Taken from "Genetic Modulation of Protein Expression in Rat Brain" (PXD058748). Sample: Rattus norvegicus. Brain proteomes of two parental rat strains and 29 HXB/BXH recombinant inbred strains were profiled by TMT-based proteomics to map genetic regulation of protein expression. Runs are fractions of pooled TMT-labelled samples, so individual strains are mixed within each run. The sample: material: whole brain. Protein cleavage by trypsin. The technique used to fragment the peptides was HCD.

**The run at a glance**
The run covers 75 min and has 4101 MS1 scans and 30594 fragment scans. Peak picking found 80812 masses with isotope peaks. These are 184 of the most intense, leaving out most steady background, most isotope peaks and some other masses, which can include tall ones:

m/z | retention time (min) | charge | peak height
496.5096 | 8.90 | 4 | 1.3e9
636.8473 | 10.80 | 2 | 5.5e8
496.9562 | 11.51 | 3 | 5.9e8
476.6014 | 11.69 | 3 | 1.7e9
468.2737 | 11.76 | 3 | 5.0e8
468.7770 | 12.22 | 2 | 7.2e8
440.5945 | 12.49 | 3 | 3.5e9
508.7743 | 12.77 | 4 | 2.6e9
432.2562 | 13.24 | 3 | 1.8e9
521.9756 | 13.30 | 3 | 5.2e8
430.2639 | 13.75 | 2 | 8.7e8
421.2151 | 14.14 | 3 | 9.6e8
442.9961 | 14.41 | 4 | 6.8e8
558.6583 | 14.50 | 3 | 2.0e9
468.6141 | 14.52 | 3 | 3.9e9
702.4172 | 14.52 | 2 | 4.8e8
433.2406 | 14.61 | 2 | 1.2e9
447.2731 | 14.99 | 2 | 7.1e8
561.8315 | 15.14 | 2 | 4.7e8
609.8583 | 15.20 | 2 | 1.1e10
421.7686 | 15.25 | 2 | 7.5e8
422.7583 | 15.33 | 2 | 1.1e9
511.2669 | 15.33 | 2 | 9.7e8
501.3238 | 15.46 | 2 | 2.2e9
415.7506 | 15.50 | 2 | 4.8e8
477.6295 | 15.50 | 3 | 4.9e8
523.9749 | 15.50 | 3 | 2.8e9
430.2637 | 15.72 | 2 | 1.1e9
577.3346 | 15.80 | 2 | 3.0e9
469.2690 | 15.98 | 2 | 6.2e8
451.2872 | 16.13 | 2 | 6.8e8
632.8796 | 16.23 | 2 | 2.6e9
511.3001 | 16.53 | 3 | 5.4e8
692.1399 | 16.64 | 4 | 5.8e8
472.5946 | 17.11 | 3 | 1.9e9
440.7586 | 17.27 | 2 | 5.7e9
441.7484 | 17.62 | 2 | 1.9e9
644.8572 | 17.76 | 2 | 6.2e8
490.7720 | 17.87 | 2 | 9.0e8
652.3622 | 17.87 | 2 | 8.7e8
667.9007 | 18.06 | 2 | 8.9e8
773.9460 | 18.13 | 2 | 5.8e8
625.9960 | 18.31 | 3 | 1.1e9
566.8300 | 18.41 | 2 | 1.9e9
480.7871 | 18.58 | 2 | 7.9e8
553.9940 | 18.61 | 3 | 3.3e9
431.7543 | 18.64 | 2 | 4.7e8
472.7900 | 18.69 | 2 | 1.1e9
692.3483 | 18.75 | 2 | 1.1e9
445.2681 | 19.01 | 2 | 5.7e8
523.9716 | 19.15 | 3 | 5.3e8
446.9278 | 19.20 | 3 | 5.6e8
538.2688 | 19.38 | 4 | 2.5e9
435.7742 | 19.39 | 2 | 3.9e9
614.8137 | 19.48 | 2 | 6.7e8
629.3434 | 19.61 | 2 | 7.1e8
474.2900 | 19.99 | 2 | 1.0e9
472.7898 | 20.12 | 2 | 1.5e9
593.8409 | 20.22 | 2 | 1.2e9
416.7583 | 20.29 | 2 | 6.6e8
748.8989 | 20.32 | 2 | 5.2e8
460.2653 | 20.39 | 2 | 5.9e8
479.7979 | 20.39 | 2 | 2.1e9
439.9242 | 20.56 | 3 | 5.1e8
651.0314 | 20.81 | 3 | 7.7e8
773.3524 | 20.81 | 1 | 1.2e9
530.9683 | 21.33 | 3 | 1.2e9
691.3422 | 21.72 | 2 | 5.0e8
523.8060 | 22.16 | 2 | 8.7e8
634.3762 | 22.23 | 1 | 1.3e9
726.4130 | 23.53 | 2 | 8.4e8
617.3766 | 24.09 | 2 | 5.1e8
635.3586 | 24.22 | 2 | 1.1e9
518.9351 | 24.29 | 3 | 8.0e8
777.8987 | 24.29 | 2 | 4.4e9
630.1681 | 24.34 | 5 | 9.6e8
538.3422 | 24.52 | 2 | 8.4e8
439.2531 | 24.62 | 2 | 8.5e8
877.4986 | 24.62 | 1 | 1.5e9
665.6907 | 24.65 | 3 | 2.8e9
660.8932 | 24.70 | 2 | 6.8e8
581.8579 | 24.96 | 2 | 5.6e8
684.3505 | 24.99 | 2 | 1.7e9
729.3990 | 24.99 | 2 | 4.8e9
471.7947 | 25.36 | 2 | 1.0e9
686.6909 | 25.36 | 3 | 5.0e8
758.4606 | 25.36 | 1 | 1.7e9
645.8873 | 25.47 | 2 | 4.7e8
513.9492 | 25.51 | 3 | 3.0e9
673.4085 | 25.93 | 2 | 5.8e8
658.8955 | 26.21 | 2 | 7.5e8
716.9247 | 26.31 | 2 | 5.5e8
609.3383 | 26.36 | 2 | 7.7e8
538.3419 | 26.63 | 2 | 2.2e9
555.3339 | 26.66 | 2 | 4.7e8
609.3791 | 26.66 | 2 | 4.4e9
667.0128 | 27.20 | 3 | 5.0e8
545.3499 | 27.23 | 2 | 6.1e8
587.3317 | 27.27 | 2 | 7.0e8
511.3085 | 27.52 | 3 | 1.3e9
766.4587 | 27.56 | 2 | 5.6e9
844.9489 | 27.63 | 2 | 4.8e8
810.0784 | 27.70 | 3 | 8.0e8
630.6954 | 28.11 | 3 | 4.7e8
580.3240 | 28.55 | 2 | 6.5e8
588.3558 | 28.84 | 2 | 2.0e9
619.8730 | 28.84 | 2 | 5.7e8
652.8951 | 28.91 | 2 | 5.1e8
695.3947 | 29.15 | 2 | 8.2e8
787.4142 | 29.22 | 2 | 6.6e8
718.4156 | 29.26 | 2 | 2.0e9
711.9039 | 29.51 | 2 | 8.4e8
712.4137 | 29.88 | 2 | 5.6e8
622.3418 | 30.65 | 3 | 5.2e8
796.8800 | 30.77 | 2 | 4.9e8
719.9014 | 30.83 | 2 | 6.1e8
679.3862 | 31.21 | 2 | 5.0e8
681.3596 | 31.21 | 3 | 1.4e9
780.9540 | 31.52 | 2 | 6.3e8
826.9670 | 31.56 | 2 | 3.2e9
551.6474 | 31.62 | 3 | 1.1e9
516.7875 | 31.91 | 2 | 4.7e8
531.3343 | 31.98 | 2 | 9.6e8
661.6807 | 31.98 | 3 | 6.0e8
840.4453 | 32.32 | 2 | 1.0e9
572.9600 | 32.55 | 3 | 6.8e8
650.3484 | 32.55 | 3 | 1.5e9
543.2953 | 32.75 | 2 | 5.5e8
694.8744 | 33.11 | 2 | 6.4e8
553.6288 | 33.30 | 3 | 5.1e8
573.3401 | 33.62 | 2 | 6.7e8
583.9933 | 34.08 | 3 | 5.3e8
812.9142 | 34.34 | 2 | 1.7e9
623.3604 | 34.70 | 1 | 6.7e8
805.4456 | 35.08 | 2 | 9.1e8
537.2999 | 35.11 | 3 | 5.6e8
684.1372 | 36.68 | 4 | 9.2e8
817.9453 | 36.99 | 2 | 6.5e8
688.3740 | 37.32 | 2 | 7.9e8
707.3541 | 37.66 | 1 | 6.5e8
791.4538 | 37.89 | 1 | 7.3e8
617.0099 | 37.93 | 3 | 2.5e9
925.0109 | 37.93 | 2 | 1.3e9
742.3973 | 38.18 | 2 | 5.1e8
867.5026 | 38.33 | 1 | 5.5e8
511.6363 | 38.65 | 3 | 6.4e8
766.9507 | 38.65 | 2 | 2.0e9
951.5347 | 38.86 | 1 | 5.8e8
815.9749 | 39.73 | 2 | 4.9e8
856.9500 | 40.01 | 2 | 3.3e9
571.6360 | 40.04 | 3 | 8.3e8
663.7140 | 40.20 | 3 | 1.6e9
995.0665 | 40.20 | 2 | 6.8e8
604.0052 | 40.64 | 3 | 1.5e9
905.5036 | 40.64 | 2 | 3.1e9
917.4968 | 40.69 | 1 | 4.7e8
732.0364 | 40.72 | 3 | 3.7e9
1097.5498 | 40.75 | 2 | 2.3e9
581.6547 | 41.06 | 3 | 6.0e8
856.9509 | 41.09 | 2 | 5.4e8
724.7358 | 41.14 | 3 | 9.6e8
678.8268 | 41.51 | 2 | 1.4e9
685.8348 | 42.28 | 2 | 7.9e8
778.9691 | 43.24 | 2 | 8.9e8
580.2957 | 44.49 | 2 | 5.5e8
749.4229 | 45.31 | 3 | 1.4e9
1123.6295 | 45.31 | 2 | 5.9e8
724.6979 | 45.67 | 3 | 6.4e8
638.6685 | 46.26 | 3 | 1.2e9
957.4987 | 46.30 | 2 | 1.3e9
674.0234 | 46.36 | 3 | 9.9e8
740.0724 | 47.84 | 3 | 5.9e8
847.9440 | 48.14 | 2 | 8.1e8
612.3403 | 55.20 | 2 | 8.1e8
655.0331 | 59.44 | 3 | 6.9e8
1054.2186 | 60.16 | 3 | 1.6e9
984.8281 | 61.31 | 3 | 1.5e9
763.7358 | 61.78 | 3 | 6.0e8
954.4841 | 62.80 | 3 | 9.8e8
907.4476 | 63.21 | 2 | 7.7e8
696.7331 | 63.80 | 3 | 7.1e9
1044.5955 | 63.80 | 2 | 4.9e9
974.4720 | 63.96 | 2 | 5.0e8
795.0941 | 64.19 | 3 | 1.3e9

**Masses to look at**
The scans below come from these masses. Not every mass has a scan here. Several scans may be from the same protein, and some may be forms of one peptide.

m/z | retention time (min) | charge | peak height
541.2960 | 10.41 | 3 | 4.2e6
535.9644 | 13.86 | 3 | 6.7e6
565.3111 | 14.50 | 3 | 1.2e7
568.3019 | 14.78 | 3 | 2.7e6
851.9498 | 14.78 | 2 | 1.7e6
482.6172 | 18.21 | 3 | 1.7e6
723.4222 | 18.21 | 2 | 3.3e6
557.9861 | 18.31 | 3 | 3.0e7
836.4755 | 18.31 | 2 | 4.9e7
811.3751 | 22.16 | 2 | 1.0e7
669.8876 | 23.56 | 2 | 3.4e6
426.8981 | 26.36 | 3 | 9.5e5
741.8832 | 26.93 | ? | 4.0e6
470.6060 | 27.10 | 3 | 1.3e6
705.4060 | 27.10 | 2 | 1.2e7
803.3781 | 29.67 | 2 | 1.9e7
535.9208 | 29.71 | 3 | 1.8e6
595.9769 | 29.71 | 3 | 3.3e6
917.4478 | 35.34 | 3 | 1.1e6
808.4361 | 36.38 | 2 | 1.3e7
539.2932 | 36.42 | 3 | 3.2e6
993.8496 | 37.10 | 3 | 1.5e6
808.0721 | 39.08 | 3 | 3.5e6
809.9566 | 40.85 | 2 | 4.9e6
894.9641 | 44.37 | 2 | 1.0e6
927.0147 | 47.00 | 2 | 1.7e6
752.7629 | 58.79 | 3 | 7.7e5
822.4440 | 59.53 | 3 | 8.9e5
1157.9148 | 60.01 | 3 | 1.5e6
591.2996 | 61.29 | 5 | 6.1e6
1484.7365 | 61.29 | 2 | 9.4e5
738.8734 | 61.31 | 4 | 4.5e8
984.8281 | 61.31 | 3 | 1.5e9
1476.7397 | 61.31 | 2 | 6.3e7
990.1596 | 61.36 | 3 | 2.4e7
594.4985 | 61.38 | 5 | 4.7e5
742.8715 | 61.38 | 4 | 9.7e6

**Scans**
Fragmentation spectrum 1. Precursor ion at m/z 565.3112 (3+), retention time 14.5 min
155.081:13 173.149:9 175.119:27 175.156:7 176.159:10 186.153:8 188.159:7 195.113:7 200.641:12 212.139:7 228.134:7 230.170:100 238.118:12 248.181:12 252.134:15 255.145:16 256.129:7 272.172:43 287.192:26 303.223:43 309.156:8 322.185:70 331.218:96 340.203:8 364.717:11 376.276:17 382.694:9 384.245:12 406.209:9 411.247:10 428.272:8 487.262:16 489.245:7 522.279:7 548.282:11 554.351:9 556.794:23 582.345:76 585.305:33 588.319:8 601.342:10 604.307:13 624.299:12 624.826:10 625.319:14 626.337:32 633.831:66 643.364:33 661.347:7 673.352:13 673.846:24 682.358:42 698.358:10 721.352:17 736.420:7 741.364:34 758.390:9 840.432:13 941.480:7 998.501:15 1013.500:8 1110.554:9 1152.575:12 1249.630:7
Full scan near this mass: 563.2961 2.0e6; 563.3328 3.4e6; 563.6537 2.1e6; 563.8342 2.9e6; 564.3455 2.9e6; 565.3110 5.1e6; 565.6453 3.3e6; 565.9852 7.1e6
Top hit: (tmt)-TPPGPGTVDSQRPR
Posterior probability: 0.99
Assigned peaks: 155.08 (int PG); 175.12 (y1+); 195.11 (int PP); 230.17 (cleaved tag); 238.12 (int PGT-H2O); 252.13 (int PPG); 255.15 (y2-NH3+); 256.13 (int PGT); 272.17 (y2+); 303.22 (a1+); 309.16 (int PGPG); 322.19 (y5++); 331.22 (b1+); 406.21 (int PPGPG); 411.25 (y3-NH3+); 428.27 (b2+); 548.28 (y10-NH3++); 554.35 (a4+); 556.79 (y10++); 582.35 (b4+); 585.31 (y11++); 624.83 (y12-H2O++); 625.32 (y12-NH3++); 626.34 (y5-NH3+); 633.83 (y12++); 643.36 (y5+); 673.35 (y13-H2O++); 673.85 (y13-NH3++); 682.36 (y13++); 736.42 (b6+); 741.36 (y6-NH3+); 758.39 (y6+); 840.43 (y7-NH3+); 941.48 (y8-NH3+); 998.50 (y9-NH3+); 1152.58 (y11-NH3+); 1249.63 (b11-NH3+)

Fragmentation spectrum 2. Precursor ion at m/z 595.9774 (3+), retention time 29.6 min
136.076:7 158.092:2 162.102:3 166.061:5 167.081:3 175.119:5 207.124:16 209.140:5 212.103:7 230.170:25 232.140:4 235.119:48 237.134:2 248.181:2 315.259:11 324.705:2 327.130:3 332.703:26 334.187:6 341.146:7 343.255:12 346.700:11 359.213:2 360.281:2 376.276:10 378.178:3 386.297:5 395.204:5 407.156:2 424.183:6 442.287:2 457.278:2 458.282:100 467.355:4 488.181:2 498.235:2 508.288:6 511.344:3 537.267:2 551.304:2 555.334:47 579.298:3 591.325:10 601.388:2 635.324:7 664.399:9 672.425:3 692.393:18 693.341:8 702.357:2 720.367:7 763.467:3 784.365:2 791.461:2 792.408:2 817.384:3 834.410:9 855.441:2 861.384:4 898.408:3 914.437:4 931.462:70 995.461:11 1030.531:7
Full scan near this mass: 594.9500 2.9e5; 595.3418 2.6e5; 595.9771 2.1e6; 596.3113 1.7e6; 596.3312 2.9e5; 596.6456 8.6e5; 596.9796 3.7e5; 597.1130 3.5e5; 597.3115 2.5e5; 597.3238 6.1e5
Top hit: (tmt)-IDPHVPNEM(ox)LYGR
Posterior probability: 0.99
Assigned peaks: 136.08 (immonium Y); 158.09 (y1-NH3+); 175.12 (y1+); 207.12 (int PH-CO); 209.14 (int HV-CO); 212.10 (int PN); 230.17 (cleaved tag); 232.14 (y2+); 235.12 (int PH); 237.13 (int HV); 315.26 (a1+); 334.19 (int PHV); 341.15 (int PNE); 343.26 (b1+); 346.70 (b4++); 378.18 (y3-NH3+); 395.20 (y3+); 458.28 (b2+); 488.18 (int PNEM(ox)); 498.24 (y8++); 508.29 (y4+); 555.33 (b3+); 591.33 (y5-CH4SO+); 664.40 (a4+); 692.39 (b4+); 720.37 (y6-CH4SO+); 763.47 (a5+); 784.37 (y6+); 791.46 (b5+); 834.41 (y7-CH4SO+); 898.41 (y7+); 931.46 (y8-CH4SO+); 995.46 (y8+); 1030.53 (y9-CH4SO+)

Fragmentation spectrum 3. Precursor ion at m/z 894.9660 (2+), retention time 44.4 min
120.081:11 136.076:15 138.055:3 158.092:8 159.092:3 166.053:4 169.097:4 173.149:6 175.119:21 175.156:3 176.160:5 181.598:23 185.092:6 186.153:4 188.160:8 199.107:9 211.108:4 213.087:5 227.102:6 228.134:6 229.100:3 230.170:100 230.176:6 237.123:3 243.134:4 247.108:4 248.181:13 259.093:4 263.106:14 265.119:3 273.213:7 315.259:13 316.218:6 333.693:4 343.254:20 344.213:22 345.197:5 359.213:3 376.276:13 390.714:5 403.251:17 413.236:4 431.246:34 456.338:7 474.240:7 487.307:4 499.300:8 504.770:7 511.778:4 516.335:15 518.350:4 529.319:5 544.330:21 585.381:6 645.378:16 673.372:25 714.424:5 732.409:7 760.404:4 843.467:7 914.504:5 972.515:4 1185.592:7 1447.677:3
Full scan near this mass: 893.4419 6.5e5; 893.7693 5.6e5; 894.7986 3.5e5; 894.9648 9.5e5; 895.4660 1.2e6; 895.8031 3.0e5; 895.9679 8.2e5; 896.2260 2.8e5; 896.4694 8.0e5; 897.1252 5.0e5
Top hit: (tmt)-LLEEEATTYTFSR
Posterior probability: 0.99
Assigned peaks: 120.08 (immonium F); 136.08 (immonium Y); 158.09 (y1-NH3+); 175.12 (y1+); 230.17 (cleaved tag); 315.26 (a1+); 343.25 (b1+); 456.34 (b2+); 585.38 (b3+); 714.42 (b4+); 843.47 (b5+); 914.50 (b6+)

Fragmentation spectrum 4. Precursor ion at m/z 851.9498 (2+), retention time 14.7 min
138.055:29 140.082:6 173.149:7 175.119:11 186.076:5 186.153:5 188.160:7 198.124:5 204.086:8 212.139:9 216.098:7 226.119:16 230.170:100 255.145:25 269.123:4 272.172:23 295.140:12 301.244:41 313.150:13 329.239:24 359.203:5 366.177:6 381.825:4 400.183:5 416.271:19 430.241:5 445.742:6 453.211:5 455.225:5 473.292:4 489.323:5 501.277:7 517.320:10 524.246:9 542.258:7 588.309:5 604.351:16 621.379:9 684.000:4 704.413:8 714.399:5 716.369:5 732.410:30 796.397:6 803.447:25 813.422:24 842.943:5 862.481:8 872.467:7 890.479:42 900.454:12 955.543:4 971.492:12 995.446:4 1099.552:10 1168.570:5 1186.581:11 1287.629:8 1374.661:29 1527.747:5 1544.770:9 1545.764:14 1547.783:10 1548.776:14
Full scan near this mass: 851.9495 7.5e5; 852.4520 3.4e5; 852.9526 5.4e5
Top hit: (tmt)-VSTSQASPQSAASPR
Posterior probability: 0.99
Assigned peaks: 175.12 (y1+); 198.12 (int PQ-CO); 216.10 (int SQ); 226.12 (int PQ); 230.17 (cleaved tag); 255.15 (y2-NH3+); 272.17 (y2+); 295.14 (int SPQ-H2O); 301.24 (a1+); 313.15 (int SPQ); 329.24 (b1+); 359.20 (y3+); 400.18 (int SPQS); 416.27 (b2+); 430.24 (y4+); 455.23 (int PQSAA); 489.32 (a3+); 501.28 (y5+); 517.32 (b3+); 542.26 (int PQSAAS); 588.31 (y6+); 604.35 (b4+); 704.41 (a5+); 714.40 (b5-H2O+); 716.37 (y7+); 732.41 (b5+); 796.40 (y8-NH3+); 803.45 (b6+); 813.42 (y8+); 842.94 (parent-H2O++); 862.48 (a7+); 872.47 (b7-H2O+); 890.48 (b7+); 900.45 (y9+); 971.49 (y10+); 1099.55 (y11+); 1168.57 (y12-H2O+); 1186.58 (y12+); 1287.63 (y13+); 1374.66 (y14+)

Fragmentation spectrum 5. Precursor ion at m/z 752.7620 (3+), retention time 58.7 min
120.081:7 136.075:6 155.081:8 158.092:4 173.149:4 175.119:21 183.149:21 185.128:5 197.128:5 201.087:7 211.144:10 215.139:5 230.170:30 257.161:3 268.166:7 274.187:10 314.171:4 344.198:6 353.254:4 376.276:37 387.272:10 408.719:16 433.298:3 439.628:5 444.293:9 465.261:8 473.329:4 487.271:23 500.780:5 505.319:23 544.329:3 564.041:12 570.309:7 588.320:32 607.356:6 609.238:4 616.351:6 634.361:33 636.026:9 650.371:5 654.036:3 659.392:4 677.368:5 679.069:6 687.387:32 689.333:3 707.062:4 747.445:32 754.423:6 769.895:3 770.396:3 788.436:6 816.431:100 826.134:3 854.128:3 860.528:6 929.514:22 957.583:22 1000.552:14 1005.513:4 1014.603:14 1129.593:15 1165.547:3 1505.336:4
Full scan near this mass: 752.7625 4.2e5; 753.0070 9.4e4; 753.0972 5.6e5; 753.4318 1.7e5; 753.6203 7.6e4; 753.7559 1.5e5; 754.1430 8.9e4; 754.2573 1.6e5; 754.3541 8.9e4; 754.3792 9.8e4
Top hit: (tmt)-AADTVELAELGPLLEEK(tmt)
Posterior probability: 0.99
Assigned peaks: 155.08 (int GP); 183.15 (int PL-CO); 185.13 (int LA); 201.09 (int AE); 211.14 (int PL); 230.17 (cleaved tag); 268.17 (int LGP); 314.17 (int ELA); 376.28 (y1+); 487.27 (b3+); 505.32 (y2+); 570.31 (b4-H2O+); 588.32 (b4+); 616.35 (y3-H2O+); 634.36 (y3+); 659.39 (a5+); 687.39 (b5+); 747.45 (y4+); 788.44 (a6+); 816.43 (b6+); 860.53 (y5+); 929.51 (b7+); 957.58 (y6+); 1000.55 (b8+); 1014.60 (y7+); 1129.59 (b9+)

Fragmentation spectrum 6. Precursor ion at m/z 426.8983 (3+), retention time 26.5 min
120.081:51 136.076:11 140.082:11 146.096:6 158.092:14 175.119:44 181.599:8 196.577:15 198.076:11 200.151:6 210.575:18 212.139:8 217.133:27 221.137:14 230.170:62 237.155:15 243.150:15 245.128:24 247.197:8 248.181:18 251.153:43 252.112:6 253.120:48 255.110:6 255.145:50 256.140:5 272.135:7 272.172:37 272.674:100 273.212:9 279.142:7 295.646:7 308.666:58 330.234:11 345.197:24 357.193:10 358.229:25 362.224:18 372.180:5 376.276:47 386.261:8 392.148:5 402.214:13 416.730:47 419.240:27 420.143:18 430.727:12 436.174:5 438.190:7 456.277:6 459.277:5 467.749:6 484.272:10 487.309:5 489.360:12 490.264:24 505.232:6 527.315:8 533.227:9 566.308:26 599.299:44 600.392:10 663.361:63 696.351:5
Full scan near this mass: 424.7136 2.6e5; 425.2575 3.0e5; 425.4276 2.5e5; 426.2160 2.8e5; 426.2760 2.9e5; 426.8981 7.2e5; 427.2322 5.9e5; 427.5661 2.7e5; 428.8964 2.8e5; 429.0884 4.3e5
Top hit: (tmt)-DRDPFFPR
Posterior probability: 0.99
Assigned peaks: 120.08 (immonium F); 158.09 (y1-NH3+); 175.12 (y1+); 217.13 (int PF-CO); 230.17 (cleaved tag); 245.13 (int PF); 251.15 (b2++); 255.15 (y2-NH3+); 272.14 (int RD); 272.17 (y2+); 308.67 (b3++); 345.20 (b1+); 357.19 (b4++); 402.21 (y3-NH3+); 419.24 (y3+); 430.73 (b5++); 467.75 (y7++); 484.27 (b2-NH3+); 566.31 (y4+); 599.30 (b3-NH3+); 663.36 (y5+); 696.35 (b4-NH3+)

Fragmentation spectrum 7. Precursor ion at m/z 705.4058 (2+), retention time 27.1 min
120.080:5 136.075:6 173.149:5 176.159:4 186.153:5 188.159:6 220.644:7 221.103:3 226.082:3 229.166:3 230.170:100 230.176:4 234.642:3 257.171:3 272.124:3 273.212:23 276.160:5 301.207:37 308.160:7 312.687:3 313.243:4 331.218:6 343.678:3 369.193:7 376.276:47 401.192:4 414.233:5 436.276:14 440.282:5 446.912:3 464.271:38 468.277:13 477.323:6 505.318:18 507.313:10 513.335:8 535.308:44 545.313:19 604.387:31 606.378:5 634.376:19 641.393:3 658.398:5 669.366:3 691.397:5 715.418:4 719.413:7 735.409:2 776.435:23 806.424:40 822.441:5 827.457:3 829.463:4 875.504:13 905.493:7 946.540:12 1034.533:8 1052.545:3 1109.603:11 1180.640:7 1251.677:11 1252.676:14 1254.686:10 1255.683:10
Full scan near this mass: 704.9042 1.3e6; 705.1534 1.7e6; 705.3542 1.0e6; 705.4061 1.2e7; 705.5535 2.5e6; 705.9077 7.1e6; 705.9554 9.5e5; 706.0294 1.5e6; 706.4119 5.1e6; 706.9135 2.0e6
Top hit: (tmt)-AYAVGDVEK(tmt)
Posterior probability: 0.99
Assigned peaks: 136.08 (immonium Y); 230.17 (cleaved tag); 272.12 (int VGD); 273.21 (a1+); 301.21 (b1+); 376.28 (y1+); 436.28 (a2+); 464.27 (b2+); 505.32 (y2+); 507.31 (a3+); 535.31 (b3+); 604.39 (y3+); 606.38 (a4+); 634.38 (b4+); 691.40 (b5+); 719.41 (y4+); 776.44 (y5+); 806.42 (b6+); 875.50 (y6+); 905.49 (b7+); 946.54 (y7+); 1034.53 (b8+); 1109.60 (y8+)

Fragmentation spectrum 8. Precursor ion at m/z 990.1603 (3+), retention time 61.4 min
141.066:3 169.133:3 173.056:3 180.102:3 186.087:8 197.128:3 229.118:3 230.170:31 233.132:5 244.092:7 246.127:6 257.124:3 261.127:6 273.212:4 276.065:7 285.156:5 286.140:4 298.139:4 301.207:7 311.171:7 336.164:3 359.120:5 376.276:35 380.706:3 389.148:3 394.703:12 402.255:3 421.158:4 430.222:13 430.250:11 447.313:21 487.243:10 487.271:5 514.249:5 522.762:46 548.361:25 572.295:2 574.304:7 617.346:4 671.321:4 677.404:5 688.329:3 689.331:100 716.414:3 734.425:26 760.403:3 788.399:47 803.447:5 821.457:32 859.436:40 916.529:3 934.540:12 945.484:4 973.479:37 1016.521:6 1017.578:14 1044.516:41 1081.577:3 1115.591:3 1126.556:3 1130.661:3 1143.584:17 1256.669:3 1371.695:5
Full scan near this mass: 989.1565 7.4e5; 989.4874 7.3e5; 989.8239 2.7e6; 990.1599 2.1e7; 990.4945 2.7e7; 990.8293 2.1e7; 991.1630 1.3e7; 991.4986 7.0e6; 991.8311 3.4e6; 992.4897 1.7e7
Top hit: (tmt)-AEGSDVANAVLDGADC(cam)IM(ox)LSGETAK(tmt)
Posterior probability: 0.99
Assigned peaks: 173.06 (int DG); 186.09 (int AN); 229.12 (int LD); 230.17 (cleaved tag); 233.13 (int IM(ox)-CO); 244.09 (int DGA); 257.12 (int ANA); 261.13 (int IM(ox)); 273.21 (a1+); 276.07 (int DC(cam)); 285.16 (int VAN); 286.14 (int DVA); 301.21 (b1+); 359.12 (int DGAD); 376.28 (y1+); 389.15 (int DC(cam)I); 402.26 (a2+); 421.16 (int C(cam)IM(ox)); 430.25 (b2+); 447.31 (y2+); 487.27 (b3+); 548.36 (y3+); 574.30 (b4+); 671.32 (b5-H2O+); 677.40 (y4+); 689.33 (b5+); 716.41 (y5-H2O+); 734.43 (y5+); 760.40 (a6+); 788.40 (b6+); 803.45 (y6-H2O+); 821.46 (y6+); 859.44 (b7+); 916.53 (y7-H2O+); 934.54 (y7+); 945.48 (a8+); 973.48 (b8+); 1016.52 (a9+); 1017.58 (y8-CH4SO+); 1044.52 (b9+); 1081.58 (y8+); 1115.59 (a10+); 1126.56 (b10-NH3+); 1130.66 (y9-CH4SO+); 1143.58 (b10+); 1256.67 (b11+); 1371.70 (b12+)

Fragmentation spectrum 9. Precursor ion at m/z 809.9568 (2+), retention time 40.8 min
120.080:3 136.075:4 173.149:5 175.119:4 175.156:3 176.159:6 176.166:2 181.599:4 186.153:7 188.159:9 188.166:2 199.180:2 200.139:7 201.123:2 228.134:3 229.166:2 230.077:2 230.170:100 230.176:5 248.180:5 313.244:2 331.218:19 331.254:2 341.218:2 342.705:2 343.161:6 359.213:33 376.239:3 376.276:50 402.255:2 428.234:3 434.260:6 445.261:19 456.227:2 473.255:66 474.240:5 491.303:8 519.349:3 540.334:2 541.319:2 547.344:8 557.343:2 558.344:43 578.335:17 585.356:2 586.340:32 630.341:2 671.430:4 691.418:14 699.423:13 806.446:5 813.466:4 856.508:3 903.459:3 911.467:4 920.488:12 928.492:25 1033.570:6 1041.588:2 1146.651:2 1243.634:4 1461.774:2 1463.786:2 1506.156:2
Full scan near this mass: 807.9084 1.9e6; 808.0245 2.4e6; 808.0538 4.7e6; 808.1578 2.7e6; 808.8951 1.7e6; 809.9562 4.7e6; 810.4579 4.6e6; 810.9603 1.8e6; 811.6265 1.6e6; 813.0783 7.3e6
Top hit: (tmt)-ENIINDLSDK(tmt)
Posterior probability: 0.99
Assigned peaks: 200.14 (int NI-CO); 201.12 (int LS); 228.13 (int NI); 230.08 (int ND); 230.17 (cleaved tag); 331.22 (a1+); 341.22 (int NII); 343.16 (int IND); 359.21 (b1+); 376.28 (y1+); 445.26 (a2+); 456.23 (b2-NH3+); 473.26 (b2+); 491.30 (y2+); 558.34 (a3+); 578.34 (y3+); 586.34 (b3+); 671.43 (a4+); 691.42 (y4+); 699.42 (b4+); 806.45 (y5+); 813.47 (b5+); 903.46 (y6-NH3+); 911.47 (b6-NH3+); 920.49 (y6+); 928.49 (b6+); 1033.57 (y7+); 1146.65 (y8+); 1243.63 (b9+)

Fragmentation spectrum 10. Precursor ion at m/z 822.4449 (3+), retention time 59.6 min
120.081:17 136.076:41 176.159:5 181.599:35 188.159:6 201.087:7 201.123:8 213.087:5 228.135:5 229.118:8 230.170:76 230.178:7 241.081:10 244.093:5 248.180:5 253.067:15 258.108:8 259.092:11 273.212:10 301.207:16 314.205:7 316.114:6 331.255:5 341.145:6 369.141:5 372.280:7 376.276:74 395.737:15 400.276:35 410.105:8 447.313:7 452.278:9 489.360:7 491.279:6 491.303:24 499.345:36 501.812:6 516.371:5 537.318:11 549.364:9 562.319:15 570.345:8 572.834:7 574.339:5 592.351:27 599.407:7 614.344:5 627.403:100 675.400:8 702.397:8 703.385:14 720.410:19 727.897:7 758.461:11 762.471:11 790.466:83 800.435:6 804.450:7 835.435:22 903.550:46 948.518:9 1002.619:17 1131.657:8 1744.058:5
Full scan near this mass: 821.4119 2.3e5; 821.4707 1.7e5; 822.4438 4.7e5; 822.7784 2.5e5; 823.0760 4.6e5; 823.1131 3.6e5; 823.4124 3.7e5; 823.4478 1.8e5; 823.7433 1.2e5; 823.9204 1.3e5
Top hit: (tmt)-AVVQYLVEEGAEIDQTDK(tmt)
Posterior probability: 0.99
Assigned peaks: 136.08 (immonium Y); 201.09 (int AE); 201.12 (int VE-CO); 228.14 (int VQ); 229.12 (int VE); 230.17 (cleaved tag); 241.08 (int EE-H2O); 244.09 (int DQ); 258.11 (int EGA); 259.09 (int EE); 273.21 (a1+); 301.21 (b1+); 316.11 (int EEG); 372.28 (a2+); 376.28 (y1+); 400.28 (b2+); 491.30 (y2+); 499.35 (b3+); 574.34 (y3-H2O+); 592.35 (y3+); 599.41 (a4+); 627.40 (b4+); 702.40 (y4-H2O+); 703.39 (y4-NH3+); 720.41 (y4+); 762.47 (a5+); 790.47 (b5+); 835.44 (y5+); 903.55 (b6+); 948.52 (y6+); 1002.62 (b7+); 1131.66 (b8+)

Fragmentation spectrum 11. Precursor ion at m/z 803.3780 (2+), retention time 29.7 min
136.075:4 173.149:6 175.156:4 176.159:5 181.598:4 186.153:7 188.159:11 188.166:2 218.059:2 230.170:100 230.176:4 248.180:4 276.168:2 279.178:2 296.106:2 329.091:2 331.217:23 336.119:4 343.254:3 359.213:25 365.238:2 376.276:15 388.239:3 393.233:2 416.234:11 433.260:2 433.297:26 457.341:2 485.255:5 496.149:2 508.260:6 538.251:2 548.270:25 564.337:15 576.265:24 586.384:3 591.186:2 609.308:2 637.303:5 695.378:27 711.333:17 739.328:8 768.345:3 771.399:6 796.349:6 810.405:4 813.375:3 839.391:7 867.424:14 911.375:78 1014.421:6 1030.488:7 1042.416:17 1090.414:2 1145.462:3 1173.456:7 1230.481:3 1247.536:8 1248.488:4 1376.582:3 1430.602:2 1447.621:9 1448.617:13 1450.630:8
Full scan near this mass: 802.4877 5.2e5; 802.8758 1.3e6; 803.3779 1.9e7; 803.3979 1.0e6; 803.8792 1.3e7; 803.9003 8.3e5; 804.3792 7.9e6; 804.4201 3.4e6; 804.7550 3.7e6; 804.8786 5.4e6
Top hit: (tmt)-EGC(cam)YGDMMGK(tmt)
Posterior probability: 0.99
Assigned peaks: 136.08 (immonium Y); 218.06 (int GC(cam)); 230.17 (cleaved tag); 331.22 (a1+); 336.12 (int YGD); 359.21 (b1+); 376.28 (y1+); 388.24 (a2+); 416.23 (b2+); 433.30 (y2+); 496.15 (int C(cam)YGD); 548.27 (a3+); 564.34 (y3+); 576.27 (b3+); 695.38 (y4+); 711.33 (a4+); 739.33 (b4+); 796.35 (b5+); 810.41 (y5+); 867.42 (y6+); 911.38 (b6+); 1014.42 (a7+); 1030.49 (y7+); 1042.42 (b7+); 1145.46 (a8+); 1173.46 (b8+); 1230.48 (b9+); 1247.54 (y9+)

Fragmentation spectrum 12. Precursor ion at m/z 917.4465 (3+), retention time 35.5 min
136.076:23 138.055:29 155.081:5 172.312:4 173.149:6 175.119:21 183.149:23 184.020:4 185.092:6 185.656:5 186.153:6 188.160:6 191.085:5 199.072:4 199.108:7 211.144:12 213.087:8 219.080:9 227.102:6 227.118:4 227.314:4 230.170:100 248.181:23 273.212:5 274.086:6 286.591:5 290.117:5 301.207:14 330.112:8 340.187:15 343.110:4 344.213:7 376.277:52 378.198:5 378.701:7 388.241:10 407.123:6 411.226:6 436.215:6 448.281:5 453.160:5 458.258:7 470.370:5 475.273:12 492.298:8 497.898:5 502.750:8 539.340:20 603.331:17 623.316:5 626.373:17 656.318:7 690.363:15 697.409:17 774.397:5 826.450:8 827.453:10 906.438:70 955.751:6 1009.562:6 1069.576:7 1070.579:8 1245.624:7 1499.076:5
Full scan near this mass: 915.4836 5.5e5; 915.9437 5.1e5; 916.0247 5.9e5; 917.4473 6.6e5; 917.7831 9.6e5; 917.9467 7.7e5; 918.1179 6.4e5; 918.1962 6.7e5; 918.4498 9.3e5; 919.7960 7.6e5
Top hit: (tmt)-ASSQSTDPLEAM(ox)AM(ox)GSVEASYK(tmt)
Posterior probability: 0.99
Assigned peaks: 136.08 (immonium Y); 230.17 (cleaved tag); 273.21 (a1+); 290.12 (int AM(ox)A); 301.21 (b1+); 340.19 (int PLE); 376.28 (y1+); 388.24 (b2+); 411.23 (int PLEA); 475.27 (b3+); 539.34 (y2+); 603.33 (b4+); 626.37 (y3+); 690.36 (b5+); 697.41 (y4+); 826.45 (y5+); 906.44 (b7+); 1069.58 (y8+); 1070.58 (y8+ M+1); 1245.62 (b10+)

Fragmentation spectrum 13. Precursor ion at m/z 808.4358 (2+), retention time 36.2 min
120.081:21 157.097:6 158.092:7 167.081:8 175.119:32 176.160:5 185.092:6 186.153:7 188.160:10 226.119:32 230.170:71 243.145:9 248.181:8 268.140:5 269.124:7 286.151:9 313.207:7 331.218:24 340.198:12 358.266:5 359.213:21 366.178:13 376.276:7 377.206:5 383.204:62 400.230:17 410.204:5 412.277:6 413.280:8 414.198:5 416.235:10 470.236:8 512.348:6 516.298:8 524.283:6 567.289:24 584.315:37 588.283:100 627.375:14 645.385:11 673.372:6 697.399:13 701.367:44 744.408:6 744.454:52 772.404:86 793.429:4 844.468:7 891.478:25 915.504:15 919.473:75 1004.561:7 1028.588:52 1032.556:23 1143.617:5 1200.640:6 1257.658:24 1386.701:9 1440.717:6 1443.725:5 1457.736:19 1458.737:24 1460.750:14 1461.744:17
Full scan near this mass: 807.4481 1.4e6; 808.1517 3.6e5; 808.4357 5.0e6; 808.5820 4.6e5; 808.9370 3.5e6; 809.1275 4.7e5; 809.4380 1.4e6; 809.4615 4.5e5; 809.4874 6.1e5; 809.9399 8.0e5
Top hit: (tmt)-EGGDIAFIPSPQR
Posterior probability: 0.99
Assigned peaks: 120.08 (immonium F); 157.10 (int PS-CO); 158.09 (y1-NH3+); 167.08 (int PS-H2O); 175.12 (y1+); 185.09 (int PS); 226.12 (int PQ); 230.17 (cleaved tag); 286.15 (y2-NH3+); 331.22 (a1+); 340.20 (y6-H2O++); 359.21 (b1+); 383.20 (y3-NH3+); 400.23 (y3+); 410.20 (int PSPQ); 416.24 (b2+); 470.24 (y4-NH3+); 567.29 (y5-NH3+); 584.32 (y5+); 588.28 (b4+); 673.37 (a5+); 697.40 (y6+); 701.37 (b5+); 744.41 (a6+); 772.40 (b6+); 844.47 (y7+); 891.48 (a7+); 915.50 (y8+); 919.47 (b7+); 1004.56 (a8+); 1028.59 (y9+); 1032.56 (b8+); 1143.62 (y10+); 1200.64 (y11+); 1257.66 (y12+)

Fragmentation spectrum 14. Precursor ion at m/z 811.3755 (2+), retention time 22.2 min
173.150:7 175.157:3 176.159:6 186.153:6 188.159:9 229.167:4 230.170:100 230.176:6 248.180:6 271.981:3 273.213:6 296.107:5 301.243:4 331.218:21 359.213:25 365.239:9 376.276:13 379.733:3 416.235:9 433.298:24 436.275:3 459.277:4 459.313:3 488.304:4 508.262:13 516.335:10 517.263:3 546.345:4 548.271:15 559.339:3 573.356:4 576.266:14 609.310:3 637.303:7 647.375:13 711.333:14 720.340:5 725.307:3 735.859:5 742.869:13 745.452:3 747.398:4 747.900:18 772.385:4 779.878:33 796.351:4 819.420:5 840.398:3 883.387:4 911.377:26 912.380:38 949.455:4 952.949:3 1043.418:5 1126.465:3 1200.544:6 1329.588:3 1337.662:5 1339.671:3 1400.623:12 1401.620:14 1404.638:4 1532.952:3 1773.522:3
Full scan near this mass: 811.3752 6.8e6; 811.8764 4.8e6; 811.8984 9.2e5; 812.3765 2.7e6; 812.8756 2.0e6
Against scan 11, the neutral mass is about 15.99 Da heavier. Shared peaks include that scan's b1+, b2+, b3+, b5+, b6+, y1+ and y2+.
Top hit: (tmt)-EGC(cam)YGDM(ox)MGK(tmt)
Posterior probability: 0.55
Also possible: (tmt)-EGC(cam)YGDMM(ox)GK(tmt) (0.45)
Positional isomers that this scan does not fully resolve.
Assigned peaks (first sequence): 230.17 (cleaved tag); 331.22 (a1+); 359.21 (b1+); 376.28 (y1+); 416.24 (b2+); 433.30 (y2+); 548.27 (a3+); 576.27 (b3+); 647.38 (y4-CH4SO+); 796.35 (b5+); 819.42 (y6-CH4SO+); 883.39 (a6+); 911.38 (b6+)

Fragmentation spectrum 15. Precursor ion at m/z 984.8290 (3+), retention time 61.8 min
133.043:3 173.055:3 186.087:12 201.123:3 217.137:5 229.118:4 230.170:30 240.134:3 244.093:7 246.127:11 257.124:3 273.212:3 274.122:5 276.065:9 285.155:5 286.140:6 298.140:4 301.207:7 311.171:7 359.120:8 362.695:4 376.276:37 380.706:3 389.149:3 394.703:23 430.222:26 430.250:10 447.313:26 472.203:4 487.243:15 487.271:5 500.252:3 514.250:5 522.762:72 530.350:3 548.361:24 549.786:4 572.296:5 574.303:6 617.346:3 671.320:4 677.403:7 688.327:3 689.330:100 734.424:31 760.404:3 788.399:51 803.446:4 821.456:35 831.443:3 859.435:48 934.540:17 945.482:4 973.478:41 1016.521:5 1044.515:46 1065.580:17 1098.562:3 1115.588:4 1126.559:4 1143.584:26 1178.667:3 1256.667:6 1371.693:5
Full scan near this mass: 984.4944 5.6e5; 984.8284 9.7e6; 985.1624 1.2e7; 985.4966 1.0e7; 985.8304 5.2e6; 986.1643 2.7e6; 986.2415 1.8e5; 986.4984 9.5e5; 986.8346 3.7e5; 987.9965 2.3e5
Against scan 8, this peptide measures about 15.99 Da lighter. Shared peaks include that scan's b12+, y1+, y2+, y3+, y4+, y5+, y6+ and y7+. Moved by the same mass: that scan's y8+ to 1065.58.
Top hit: (tmt)-AEGSDVANAVLDGADC(cam)IMLSGETAK(tmt)
Posterior probability: 0.99
Assigned peaks: 133.04 (immonium C(cam)); 173.06 (int DG); 186.09 (int AN); 201.12 (int LS); 229.12 (int LD); 230.17 (cleaved tag); 244.09 (int DGA); 246.13 (int C(cam)I-CO); 257.12 (int ANA); 273.21 (a1+); 274.12 (int C(cam)I); 276.07 (int DC(cam)); 285.16 (int VAN); 286.14 (int DVA); 301.21 (b1+); 359.12 (int DGAD); 376.28 (y1+); 389.15 (int DC(cam)I); 430.25 (b2+); 447.31 (y2+); 487.27 (b3+); 530.35 (y3-H2O+); 548.36 (y3+); 574.30 (b4+); 671.32 (b5-H2O+); 677.40 (y4+); 689.33 (b5+); 734.42 (y5+); 760.40 (a6+); 788.40 (b6+); 803.45 (y6-H2O+); 821.46 (y6+); 831.44 (a7+); 859.44 (b7+); 934.54 (y7+); 945.48 (a8+); 973.48 (b8+); 1016.52 (a9+); 1044.52 (b9+); 1065.58 (y8+); 1115.59 (a10+); 1126.56 (b10-NH3+); 1143.58 (b10+); 1178.67 (y9+); 1256.67 (b11+); 1371.69 (b12+)

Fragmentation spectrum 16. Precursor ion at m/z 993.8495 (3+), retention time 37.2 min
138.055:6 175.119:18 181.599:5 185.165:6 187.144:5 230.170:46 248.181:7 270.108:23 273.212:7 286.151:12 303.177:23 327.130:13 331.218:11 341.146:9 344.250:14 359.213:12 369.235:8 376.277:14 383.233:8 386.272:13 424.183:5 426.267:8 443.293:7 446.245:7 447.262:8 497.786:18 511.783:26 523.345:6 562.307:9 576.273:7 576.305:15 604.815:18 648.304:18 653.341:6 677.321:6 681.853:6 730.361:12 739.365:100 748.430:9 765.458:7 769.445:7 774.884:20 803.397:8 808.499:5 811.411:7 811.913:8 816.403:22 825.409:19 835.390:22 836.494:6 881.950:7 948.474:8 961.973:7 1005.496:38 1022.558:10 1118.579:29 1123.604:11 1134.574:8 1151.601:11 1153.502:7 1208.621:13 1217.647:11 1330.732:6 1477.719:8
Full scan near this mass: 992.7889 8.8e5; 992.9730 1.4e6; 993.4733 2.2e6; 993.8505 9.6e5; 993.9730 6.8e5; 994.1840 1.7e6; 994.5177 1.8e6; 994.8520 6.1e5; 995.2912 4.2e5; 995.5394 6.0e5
Top hit: (tmt)-RGPPQAGEEGPGDATLVLGLGTTSGEQR
Posterior probability: 0.99
Assigned peaks: 175.12 (y1+); 230.17 (cleaved tag); 270.11 (int PGD); 286.15 (y2-NH3+); 303.18 (y2+); 327.13 (int GPGD); 341.15 (int EGPG); 383.23 (b5++); 386.27 (b1+); 426.27 (b2-NH3+); 443.29 (b2+); 447.26 (b7++); 511.78 (b8++); 576.27 (y5+); 576.31 (b9++); 604.82 (b10++); 653.34 (b11++); 677.32 (y6+); 681.85 (b12++); 730.36 (b13-H2O++); 739.37 (b13++); 748.43 (b5-NH3+); 765.46 (b5+); 774.88 (b14++); 808.50 (a6+); 816.40 (b15-H2O++); 825.41 (b15++); 835.39 (y8+); 836.49 (b6+); 881.95 (b16++); 948.47 (y9+); 1005.50 (y10+); 1022.56 (b8+); 1118.58 (y11+); 1123.60 (a9+); 1134.57 (b9-NH3+); 1151.60 (b9+); 1208.62 (b10+); 1217.65 (y12+); 1330.73 (y13+); 1477.72 (b13+)

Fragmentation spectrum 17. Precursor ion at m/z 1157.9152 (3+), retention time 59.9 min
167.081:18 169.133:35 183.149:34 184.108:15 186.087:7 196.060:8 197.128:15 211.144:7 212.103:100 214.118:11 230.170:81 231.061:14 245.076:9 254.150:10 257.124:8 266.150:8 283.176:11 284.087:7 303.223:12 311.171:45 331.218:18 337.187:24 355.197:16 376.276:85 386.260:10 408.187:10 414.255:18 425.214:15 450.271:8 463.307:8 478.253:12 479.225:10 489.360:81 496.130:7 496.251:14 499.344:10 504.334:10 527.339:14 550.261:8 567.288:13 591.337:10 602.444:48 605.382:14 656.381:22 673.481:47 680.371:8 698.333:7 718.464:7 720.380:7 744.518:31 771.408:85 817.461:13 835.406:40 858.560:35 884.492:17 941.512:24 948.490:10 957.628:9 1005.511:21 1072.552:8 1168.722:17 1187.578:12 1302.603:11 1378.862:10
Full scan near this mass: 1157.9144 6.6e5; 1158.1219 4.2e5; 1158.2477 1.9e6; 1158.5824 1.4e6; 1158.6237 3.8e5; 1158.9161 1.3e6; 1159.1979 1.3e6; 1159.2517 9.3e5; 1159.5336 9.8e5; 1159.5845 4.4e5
Top hit: (tmt)-TM(ox)LEDLGMDDEGDDDPVPLPNVNAAILK(tmt)
Posterior probability: 0.99
Assigned peaks: 230.17 (cleaved tag); 257.12 (int NAA); 303.22 (a1+); 311.17 (int PNV); 331.22 (b1+); 376.28 (y1+); 414.26 (b2-CH4SO+); 425.21 (int PNVN); 478.25 (b2+); 489.36 (y2+); 496.25 (int PNVNA); 527.34 (b3-CH4SO+); 567.29 (int PNVNAA); 591.34 (b3+); 602.44 (y3+); 656.38 (b4-CH4SO+); 673.48 (y4+); 720.38 (b4+); 744.52 (y5+); 771.41 (b5-CH4SO+); 835.41 (b5+); 858.56 (y6+); 884.49 (b6-CH4SO+); 941.51 (b7-CH4SO+); 948.49 (b6+); 957.63 (y7+); 1005.51 (b7+); 1072.55 (b8-CH4SO+); 1168.72 (y9+); 1187.58 (b9-CH4SO+); 1302.60 (b10-CH4SO+); 1378.86 (y11+)

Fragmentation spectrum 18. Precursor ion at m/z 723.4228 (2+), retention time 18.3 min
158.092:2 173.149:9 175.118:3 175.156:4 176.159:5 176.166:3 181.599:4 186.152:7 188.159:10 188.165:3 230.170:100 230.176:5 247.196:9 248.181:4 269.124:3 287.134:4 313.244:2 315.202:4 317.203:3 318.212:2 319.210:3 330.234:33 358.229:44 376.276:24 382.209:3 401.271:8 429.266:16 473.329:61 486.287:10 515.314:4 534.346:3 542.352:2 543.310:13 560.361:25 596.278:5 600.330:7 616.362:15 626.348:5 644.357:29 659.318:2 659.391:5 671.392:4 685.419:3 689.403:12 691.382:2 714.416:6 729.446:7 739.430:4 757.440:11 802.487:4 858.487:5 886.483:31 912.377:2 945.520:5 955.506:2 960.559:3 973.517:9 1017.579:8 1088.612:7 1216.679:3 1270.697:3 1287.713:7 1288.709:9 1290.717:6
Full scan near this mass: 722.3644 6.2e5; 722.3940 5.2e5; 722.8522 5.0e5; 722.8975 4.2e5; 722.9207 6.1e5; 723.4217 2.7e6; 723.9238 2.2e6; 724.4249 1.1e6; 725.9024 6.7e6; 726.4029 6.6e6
Top hit: (tmt)-QAGGTIESPK(tmt)
Posterior probability: 0.99
Assigned peaks: 230.17 (cleaved tag); 287.13 (int AGGT); 330.23 (a1+); 358.23 (b1+); 376.28 (y1+); 401.27 (a2+); 429.27 (b2+); 473.33 (y2+); 486.29 (b3+); 515.31 (a4+); 542.35 (y3-H2O+); 543.31 (b4+); 560.36 (y3+); 616.36 (a5+); 626.35 (b5-H2O+); 644.36 (b5+); 671.39 (y4-H2O+); 689.40 (y4+); 714.42 (parent-H2O++); 729.45 (a6+); 739.43 (b6-H2O+); 757.44 (b6+); 802.49 (y5+); 858.49 (a7+); 886.48 (b7+); 945.52 (a8+); 955.51 (b8-H2O+); 960.56 (y7+); 973.52 (b8+); 1017.58 (y8+); 1088.61 (y9+)

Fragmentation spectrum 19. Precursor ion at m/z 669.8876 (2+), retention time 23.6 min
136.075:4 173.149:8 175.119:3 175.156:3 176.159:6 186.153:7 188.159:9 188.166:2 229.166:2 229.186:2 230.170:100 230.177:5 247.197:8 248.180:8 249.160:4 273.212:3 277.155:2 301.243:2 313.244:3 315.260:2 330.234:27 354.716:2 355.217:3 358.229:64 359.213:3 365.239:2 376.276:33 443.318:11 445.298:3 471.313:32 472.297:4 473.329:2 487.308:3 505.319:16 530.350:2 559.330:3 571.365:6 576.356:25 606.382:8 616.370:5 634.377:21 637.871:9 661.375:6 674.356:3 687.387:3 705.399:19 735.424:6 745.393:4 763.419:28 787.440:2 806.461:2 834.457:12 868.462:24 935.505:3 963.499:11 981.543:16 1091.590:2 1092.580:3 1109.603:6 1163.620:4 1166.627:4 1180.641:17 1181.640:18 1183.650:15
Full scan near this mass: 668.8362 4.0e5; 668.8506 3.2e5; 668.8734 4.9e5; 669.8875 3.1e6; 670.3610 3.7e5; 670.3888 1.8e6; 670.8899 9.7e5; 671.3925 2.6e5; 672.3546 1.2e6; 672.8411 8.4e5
Top hit: (tmt)-QLYEAEK(tmt)
Posterior probability: 0.99
Assigned peaks: 136.08 (immonium Y); 230.17 (cleaved tag); 249.16 (int LY-CO); 277.16 (int LY); 330.23 (a1+); 358.23 (b1+); 376.28 (y1+); 443.32 (a2+); 471.31 (b2+); 487.31 (y2-H2O+); 505.32 (y2+); 559.33 (y3-NH3+); 576.36 (y3+); 606.38 (a3+); 616.37 (b3-H2O+); 634.38 (b3+); 661.38 (parent-NH3++); 687.39 (y4-H2O+); 705.40 (y4+); 735.42 (a4+); 763.42 (b4+); 806.46 (a5+); 834.46 (b5+); 868.46 (y5+); 935.51 (a6+); 963.50 (b6+); 981.54 (y6+)

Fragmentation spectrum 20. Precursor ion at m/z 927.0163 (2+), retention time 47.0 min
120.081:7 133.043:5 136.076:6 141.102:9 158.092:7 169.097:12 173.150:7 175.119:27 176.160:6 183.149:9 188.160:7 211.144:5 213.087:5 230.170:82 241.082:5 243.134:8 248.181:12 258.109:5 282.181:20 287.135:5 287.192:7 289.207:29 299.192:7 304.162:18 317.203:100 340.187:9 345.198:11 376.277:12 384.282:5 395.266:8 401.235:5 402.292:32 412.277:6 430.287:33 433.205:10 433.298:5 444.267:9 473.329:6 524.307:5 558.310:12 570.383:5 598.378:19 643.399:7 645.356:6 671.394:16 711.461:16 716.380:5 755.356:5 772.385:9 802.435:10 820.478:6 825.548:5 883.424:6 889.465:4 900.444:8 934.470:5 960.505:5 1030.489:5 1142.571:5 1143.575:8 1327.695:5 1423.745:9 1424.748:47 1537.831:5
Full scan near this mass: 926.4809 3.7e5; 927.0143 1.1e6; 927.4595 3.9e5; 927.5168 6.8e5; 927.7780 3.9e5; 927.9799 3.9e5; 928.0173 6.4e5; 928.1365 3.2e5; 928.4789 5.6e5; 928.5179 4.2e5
Top hit: (tmt)-SIPAIIEQPLEEER
Posterior probability: 0.99
Assigned peaks: 141.10 (int PA-CO); 158.09 (y1-NH3+); 169.10 (int PA); 175.12 (y1+); 183.15 (int IP-CO); 211.14 (int IP); 230.17 (cleaved tag); 243.13 (int IE); 258.11 (int EQ); 282.18 (int IPA); 287.14 (y2-NH3+); 289.21 (a1+); 304.16 (y2+); 317.20 (b1+); 340.19 (int PLE); 395.27 (int IPAI); 402.29 (a2+); 412.28 (b2-H2O+); 430.29 (b2+); 433.21 (y3+); 524.31 (int PAIIE); 570.38 (a4+); 598.38 (b4+); 711.46 (b5+); 755.36 (y6-NH3+); 772.39 (y6+); 883.42 (y7-NH3+); 900.44 (y7+); 1142.57 (y9+); 1423.75 (y12+)

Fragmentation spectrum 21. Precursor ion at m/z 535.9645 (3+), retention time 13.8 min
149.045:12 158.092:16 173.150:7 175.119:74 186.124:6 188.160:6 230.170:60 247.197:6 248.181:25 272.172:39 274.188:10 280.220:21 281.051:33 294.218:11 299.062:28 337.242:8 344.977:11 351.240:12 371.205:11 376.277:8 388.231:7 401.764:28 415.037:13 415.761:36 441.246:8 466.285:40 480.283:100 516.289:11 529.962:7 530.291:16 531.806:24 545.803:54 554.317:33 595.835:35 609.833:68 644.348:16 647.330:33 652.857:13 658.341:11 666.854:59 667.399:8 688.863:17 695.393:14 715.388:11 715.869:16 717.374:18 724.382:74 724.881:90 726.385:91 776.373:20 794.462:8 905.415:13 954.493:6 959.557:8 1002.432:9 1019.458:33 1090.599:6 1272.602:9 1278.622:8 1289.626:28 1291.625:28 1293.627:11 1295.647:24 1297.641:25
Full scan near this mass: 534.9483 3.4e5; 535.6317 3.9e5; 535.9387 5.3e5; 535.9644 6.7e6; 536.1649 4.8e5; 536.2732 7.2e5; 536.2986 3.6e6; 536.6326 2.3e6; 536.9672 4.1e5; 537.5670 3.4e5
Top hit: (tmt)-K(tmt)NEEMQNVR
Posterior probability: 0.99
Assigned peaks: 158.09 (y1-NH3+); 175.12 (y1+); 230.17 (cleaved tag); 274.19 (y2+); 294.22 (b1++); 351.24 (b2++); 371.21 (y3-NH3+); 388.23 (y3+); 415.76 (b3++); 480.28 (b4++); 516.29 (y4+); 529.96 (parent-H2O+++); 530.29 (parent-NH3+++); 545.80 (b5++); 609.83 (b6++); 647.33 (y5+); 658.34 (b7-NH3++); 666.85 (b7++); 776.37 (y6+); 905.42 (y7+); 959.56 (b4+); 1002.43 (y8-NH3+); 1019.46 (y8+); 1090.60 (b5+)

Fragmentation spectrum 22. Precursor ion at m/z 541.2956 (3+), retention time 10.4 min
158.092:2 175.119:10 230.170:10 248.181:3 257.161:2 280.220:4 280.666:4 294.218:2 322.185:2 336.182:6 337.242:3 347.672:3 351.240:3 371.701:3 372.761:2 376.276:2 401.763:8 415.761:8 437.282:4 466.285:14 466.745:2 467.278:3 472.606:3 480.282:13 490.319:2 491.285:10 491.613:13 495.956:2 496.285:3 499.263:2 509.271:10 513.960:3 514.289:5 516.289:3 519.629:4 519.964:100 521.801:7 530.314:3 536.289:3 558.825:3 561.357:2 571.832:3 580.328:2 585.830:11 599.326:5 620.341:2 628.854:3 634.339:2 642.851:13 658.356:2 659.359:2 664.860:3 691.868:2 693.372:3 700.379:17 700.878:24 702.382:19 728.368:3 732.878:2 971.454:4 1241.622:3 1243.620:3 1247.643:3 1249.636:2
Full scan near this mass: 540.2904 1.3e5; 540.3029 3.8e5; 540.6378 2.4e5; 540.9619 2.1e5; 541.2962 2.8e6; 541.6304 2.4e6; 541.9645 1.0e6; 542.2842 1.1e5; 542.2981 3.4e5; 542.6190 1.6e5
Relative to scan 21, the neutral mass is about 15.99 Da heavier. Shared peaks include scan 21's b1++, b2++, b3++, b4++, y1+ and y4+.
Top hit: (tmt)-K(tmt)NEEM(ox)QNVR
Posterior probability: 0.90
Assigned peaks: 158.09 (y1-NH3+); 175.12 (y1+); 230.17 (cleaved tag); 257.16 (y2-NH3+); 294.22 (b1++); 351.24 (b2++); 415.76 (b3++); 480.28 (b4++); 499.26 (y4-NH3+); 516.29 (y4+); 519.96 (parent-CH4SO+++); 599.33 (y5-CH4SO+); 728.37 (y6-CH4SO+); 971.45 (y8-CH4SO+)

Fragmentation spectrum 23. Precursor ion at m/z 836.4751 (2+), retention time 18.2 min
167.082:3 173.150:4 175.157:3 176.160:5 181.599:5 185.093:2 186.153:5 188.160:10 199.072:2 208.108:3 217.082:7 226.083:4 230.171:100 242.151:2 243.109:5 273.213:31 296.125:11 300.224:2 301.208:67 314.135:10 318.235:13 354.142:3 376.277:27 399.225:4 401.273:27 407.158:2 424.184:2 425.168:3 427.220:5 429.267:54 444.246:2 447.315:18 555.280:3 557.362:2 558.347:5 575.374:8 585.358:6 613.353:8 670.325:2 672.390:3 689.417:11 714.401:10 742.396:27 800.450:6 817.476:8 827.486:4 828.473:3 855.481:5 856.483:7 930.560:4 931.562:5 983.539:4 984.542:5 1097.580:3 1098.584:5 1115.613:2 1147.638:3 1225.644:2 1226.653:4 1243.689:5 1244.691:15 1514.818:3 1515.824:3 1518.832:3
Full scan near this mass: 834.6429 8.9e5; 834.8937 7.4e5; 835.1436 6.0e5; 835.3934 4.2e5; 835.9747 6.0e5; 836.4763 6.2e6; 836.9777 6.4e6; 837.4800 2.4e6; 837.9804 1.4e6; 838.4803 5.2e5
Top hit: (tmt)-AQPSEIQNQAK(tmt)
Posterior probability: 0.99
Assigned peaks: 167.08 (int PS-H2O); 185.09 (int PS); 199.07 (int SE-H2O); 217.08 (int SE); 230.17 (cleaved tag); 242.15 (int IQ); 243.11 (int QN); 273.21 (a1+); 296.13 (int PSE-H2O); 301.21 (b1+); 314.14 (int PSE); 376.28 (y1+); 401.27 (a2+); 427.22 (int PSEI); 429.27 (b2+); 447.32 (y2+); 555.28 (int PSEIQ); 557.36 (y3-H2O+); 558.35 (y3-NH3+); 575.37 (y3+); 585.36 (a4+); 613.35 (b4+); 672.39 (y4-NH3+); 689.42 (y4+); 714.40 (a5+); 742.40 (b5+); 800.45 (y5-NH3+); 817.48 (y5+); 827.49 (a6+); 855.48 (b6+); 930.56 (y6+); 983.54 (b7+); 984.54 (b7+ M+1); 1097.58 (b8+); 1225.64 (b9+); 1226.65 (y9-NH3+); 1243.69 (y9+)

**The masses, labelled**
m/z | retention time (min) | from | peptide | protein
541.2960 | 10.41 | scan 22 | (tmt)-K(tmt)NEEM(ox)QNVR | Rb1cc1
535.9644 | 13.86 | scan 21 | (tmt)-K(tmt)NEEMQNVR | Rb1cc1
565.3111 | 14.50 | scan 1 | (tmt)-TPPGPGTVDSQRPR | Tanc1
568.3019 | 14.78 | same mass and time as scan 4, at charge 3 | (tmt)-VSTSQASPQSAASPR | Rb1cc1
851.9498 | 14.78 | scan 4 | (tmt)-VSTSQASPQSAASPR | Rb1cc1
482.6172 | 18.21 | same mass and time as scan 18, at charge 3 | (tmt)-QAGGTIESPK(tmt) | Pcdh9
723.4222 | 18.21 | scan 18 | (tmt)-QAGGTIESPK(tmt) | Pcdh9
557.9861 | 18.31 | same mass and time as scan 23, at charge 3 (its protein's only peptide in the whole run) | (tmt)-AQPSEIQNQAK(tmt) | Apoa2 (rests on one peptide)
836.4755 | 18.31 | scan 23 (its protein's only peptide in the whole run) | (tmt)-AQPSEIQNQAK(tmt) | Apoa2 (rests on one peptide)
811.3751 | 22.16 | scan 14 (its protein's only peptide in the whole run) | (tmt)-EGC(cam)YGDM(ox)MGK(tmt) (site uncertain) | Vcan (rests on one peptide)
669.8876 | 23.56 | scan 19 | (tmt)-QLYEAEK(tmt) | Rb1cc1
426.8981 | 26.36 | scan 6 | (tmt)-DRDPFFPR | non-specific serine/threonine protein kinase (A6JB87)
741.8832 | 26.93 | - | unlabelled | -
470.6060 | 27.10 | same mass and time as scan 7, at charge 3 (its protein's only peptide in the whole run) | (tmt)-AYAVGDVEK(tmt) | Cdc23 (rests on one peptide)
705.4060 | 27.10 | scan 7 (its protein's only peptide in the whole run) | (tmt)-AYAVGDVEK(tmt) | Cdc23 (rests on one peptide)
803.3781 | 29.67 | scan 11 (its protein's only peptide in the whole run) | (tmt)-EGC(cam)YGDMMGK(tmt) | Vcan (rests on one peptide)
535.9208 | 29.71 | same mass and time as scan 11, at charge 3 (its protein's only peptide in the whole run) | (tmt)-EGC(cam)YGDMMGK(tmt) | Vcan (rests on one peptide)
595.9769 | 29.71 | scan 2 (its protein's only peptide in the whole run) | (tmt)-IDPHVPNEM(ox)LYGR | Lancl1 (rests on one peptide)
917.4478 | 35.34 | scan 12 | (tmt)-ASSQSTDPLEAM(ox)AM(ox)GSVEASYK(tmt) | Pkm
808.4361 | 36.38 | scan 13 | (tmt)-EGGDIAFIPSPQR | Cacnb3
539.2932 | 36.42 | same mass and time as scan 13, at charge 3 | (tmt)-EGGDIAFIPSPQR | Cacnb3
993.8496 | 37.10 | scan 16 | (tmt)-RGPPQAGEEGPGDATLVLGLGTTSGEQR | non-specific serine/threonine protein kinase (A6JB87)
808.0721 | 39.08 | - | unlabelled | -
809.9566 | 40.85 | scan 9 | (tmt)-ENIINDLSDK(tmt) | Rb1cc1
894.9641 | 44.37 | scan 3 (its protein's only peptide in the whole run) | (tmt)-LLEEEATTYTFSR | Rtp1 (rests on one peptide)
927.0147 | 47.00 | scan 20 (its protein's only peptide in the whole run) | (tmt)-SIPAIIEQPLEEER | Ift70b (rests on one peptide)
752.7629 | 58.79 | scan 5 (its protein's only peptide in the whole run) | (tmt)-AADTVELAELGPLLEEK(tmt) | Adipor1 (rests on one peptide)
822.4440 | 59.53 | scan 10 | (tmt)-AVVQYLVEEGAEIDQTDK(tmt) | Tanc1
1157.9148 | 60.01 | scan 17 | (tmt)-TM(ox)LEDLGMDDEGDDDPVPLPNVNAAILK(tmt) | Skp1
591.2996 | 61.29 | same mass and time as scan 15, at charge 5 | (tmt)-AEGSDVANAVLDGADC(cam)IMLSGETAK(tmt) | Pkm
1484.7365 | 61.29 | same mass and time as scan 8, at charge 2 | (tmt)-AEGSDVANAVLDGADC(cam)IM(ox)LSGETAK(tmt) | Pkm
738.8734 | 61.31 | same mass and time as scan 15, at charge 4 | (tmt)-AEGSDVANAVLDGADC(cam)IMLSGETAK(tmt) | Pkm
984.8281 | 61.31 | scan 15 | (tmt)-AEGSDVANAVLDGADC(cam)IMLSGETAK(tmt) | Pkm
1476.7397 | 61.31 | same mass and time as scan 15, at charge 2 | (tmt)-AEGSDVANAVLDGADC(cam)IMLSGETAK(tmt) | Pkm
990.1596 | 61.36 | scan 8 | (tmt)-AEGSDVANAVLDGADC(cam)IM(ox)LSGETAK(tmt) | Pkm
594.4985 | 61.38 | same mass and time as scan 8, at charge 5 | (tmt)-AEGSDVANAVLDGADC(cam)IM(ox)LSGETAK(tmt) | Pkm
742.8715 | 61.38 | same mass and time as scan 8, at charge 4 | (tmt)-AEGSDVANAVLDGADC(cam)IM(ox)LSGETAK(tmt) | Pkm

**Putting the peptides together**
- Scans 1 and 10: 2 peptides of Protein TANC1 (Tanc1, Q6F6B3). These scans cover residues 468-481 and 1182-1199 of its 1849 residues.
- Scans 4, 9, 19, 21 and 22: 4 peptides of RB1-inducible coiled-coil protein 1 (Rb1cc1, D3ZHK4). These scans cover residues 525-531, 640-654, 1309-1317 and 1340-1349 of its 1588 residues.
- Scans 6 and 16: 2 peptides of non-specific serine/threonine protein kinase (rCG_54042, A6JB87). These scans cover residues 670-677 and 1011-1038 of its 1234 residues.
- Scans 8, 12 and 15: 2 peptides of Pyruvate kinase PKM (Pkm, P11980). These scans cover residues 343-367 and 401-422 of its 531 residues.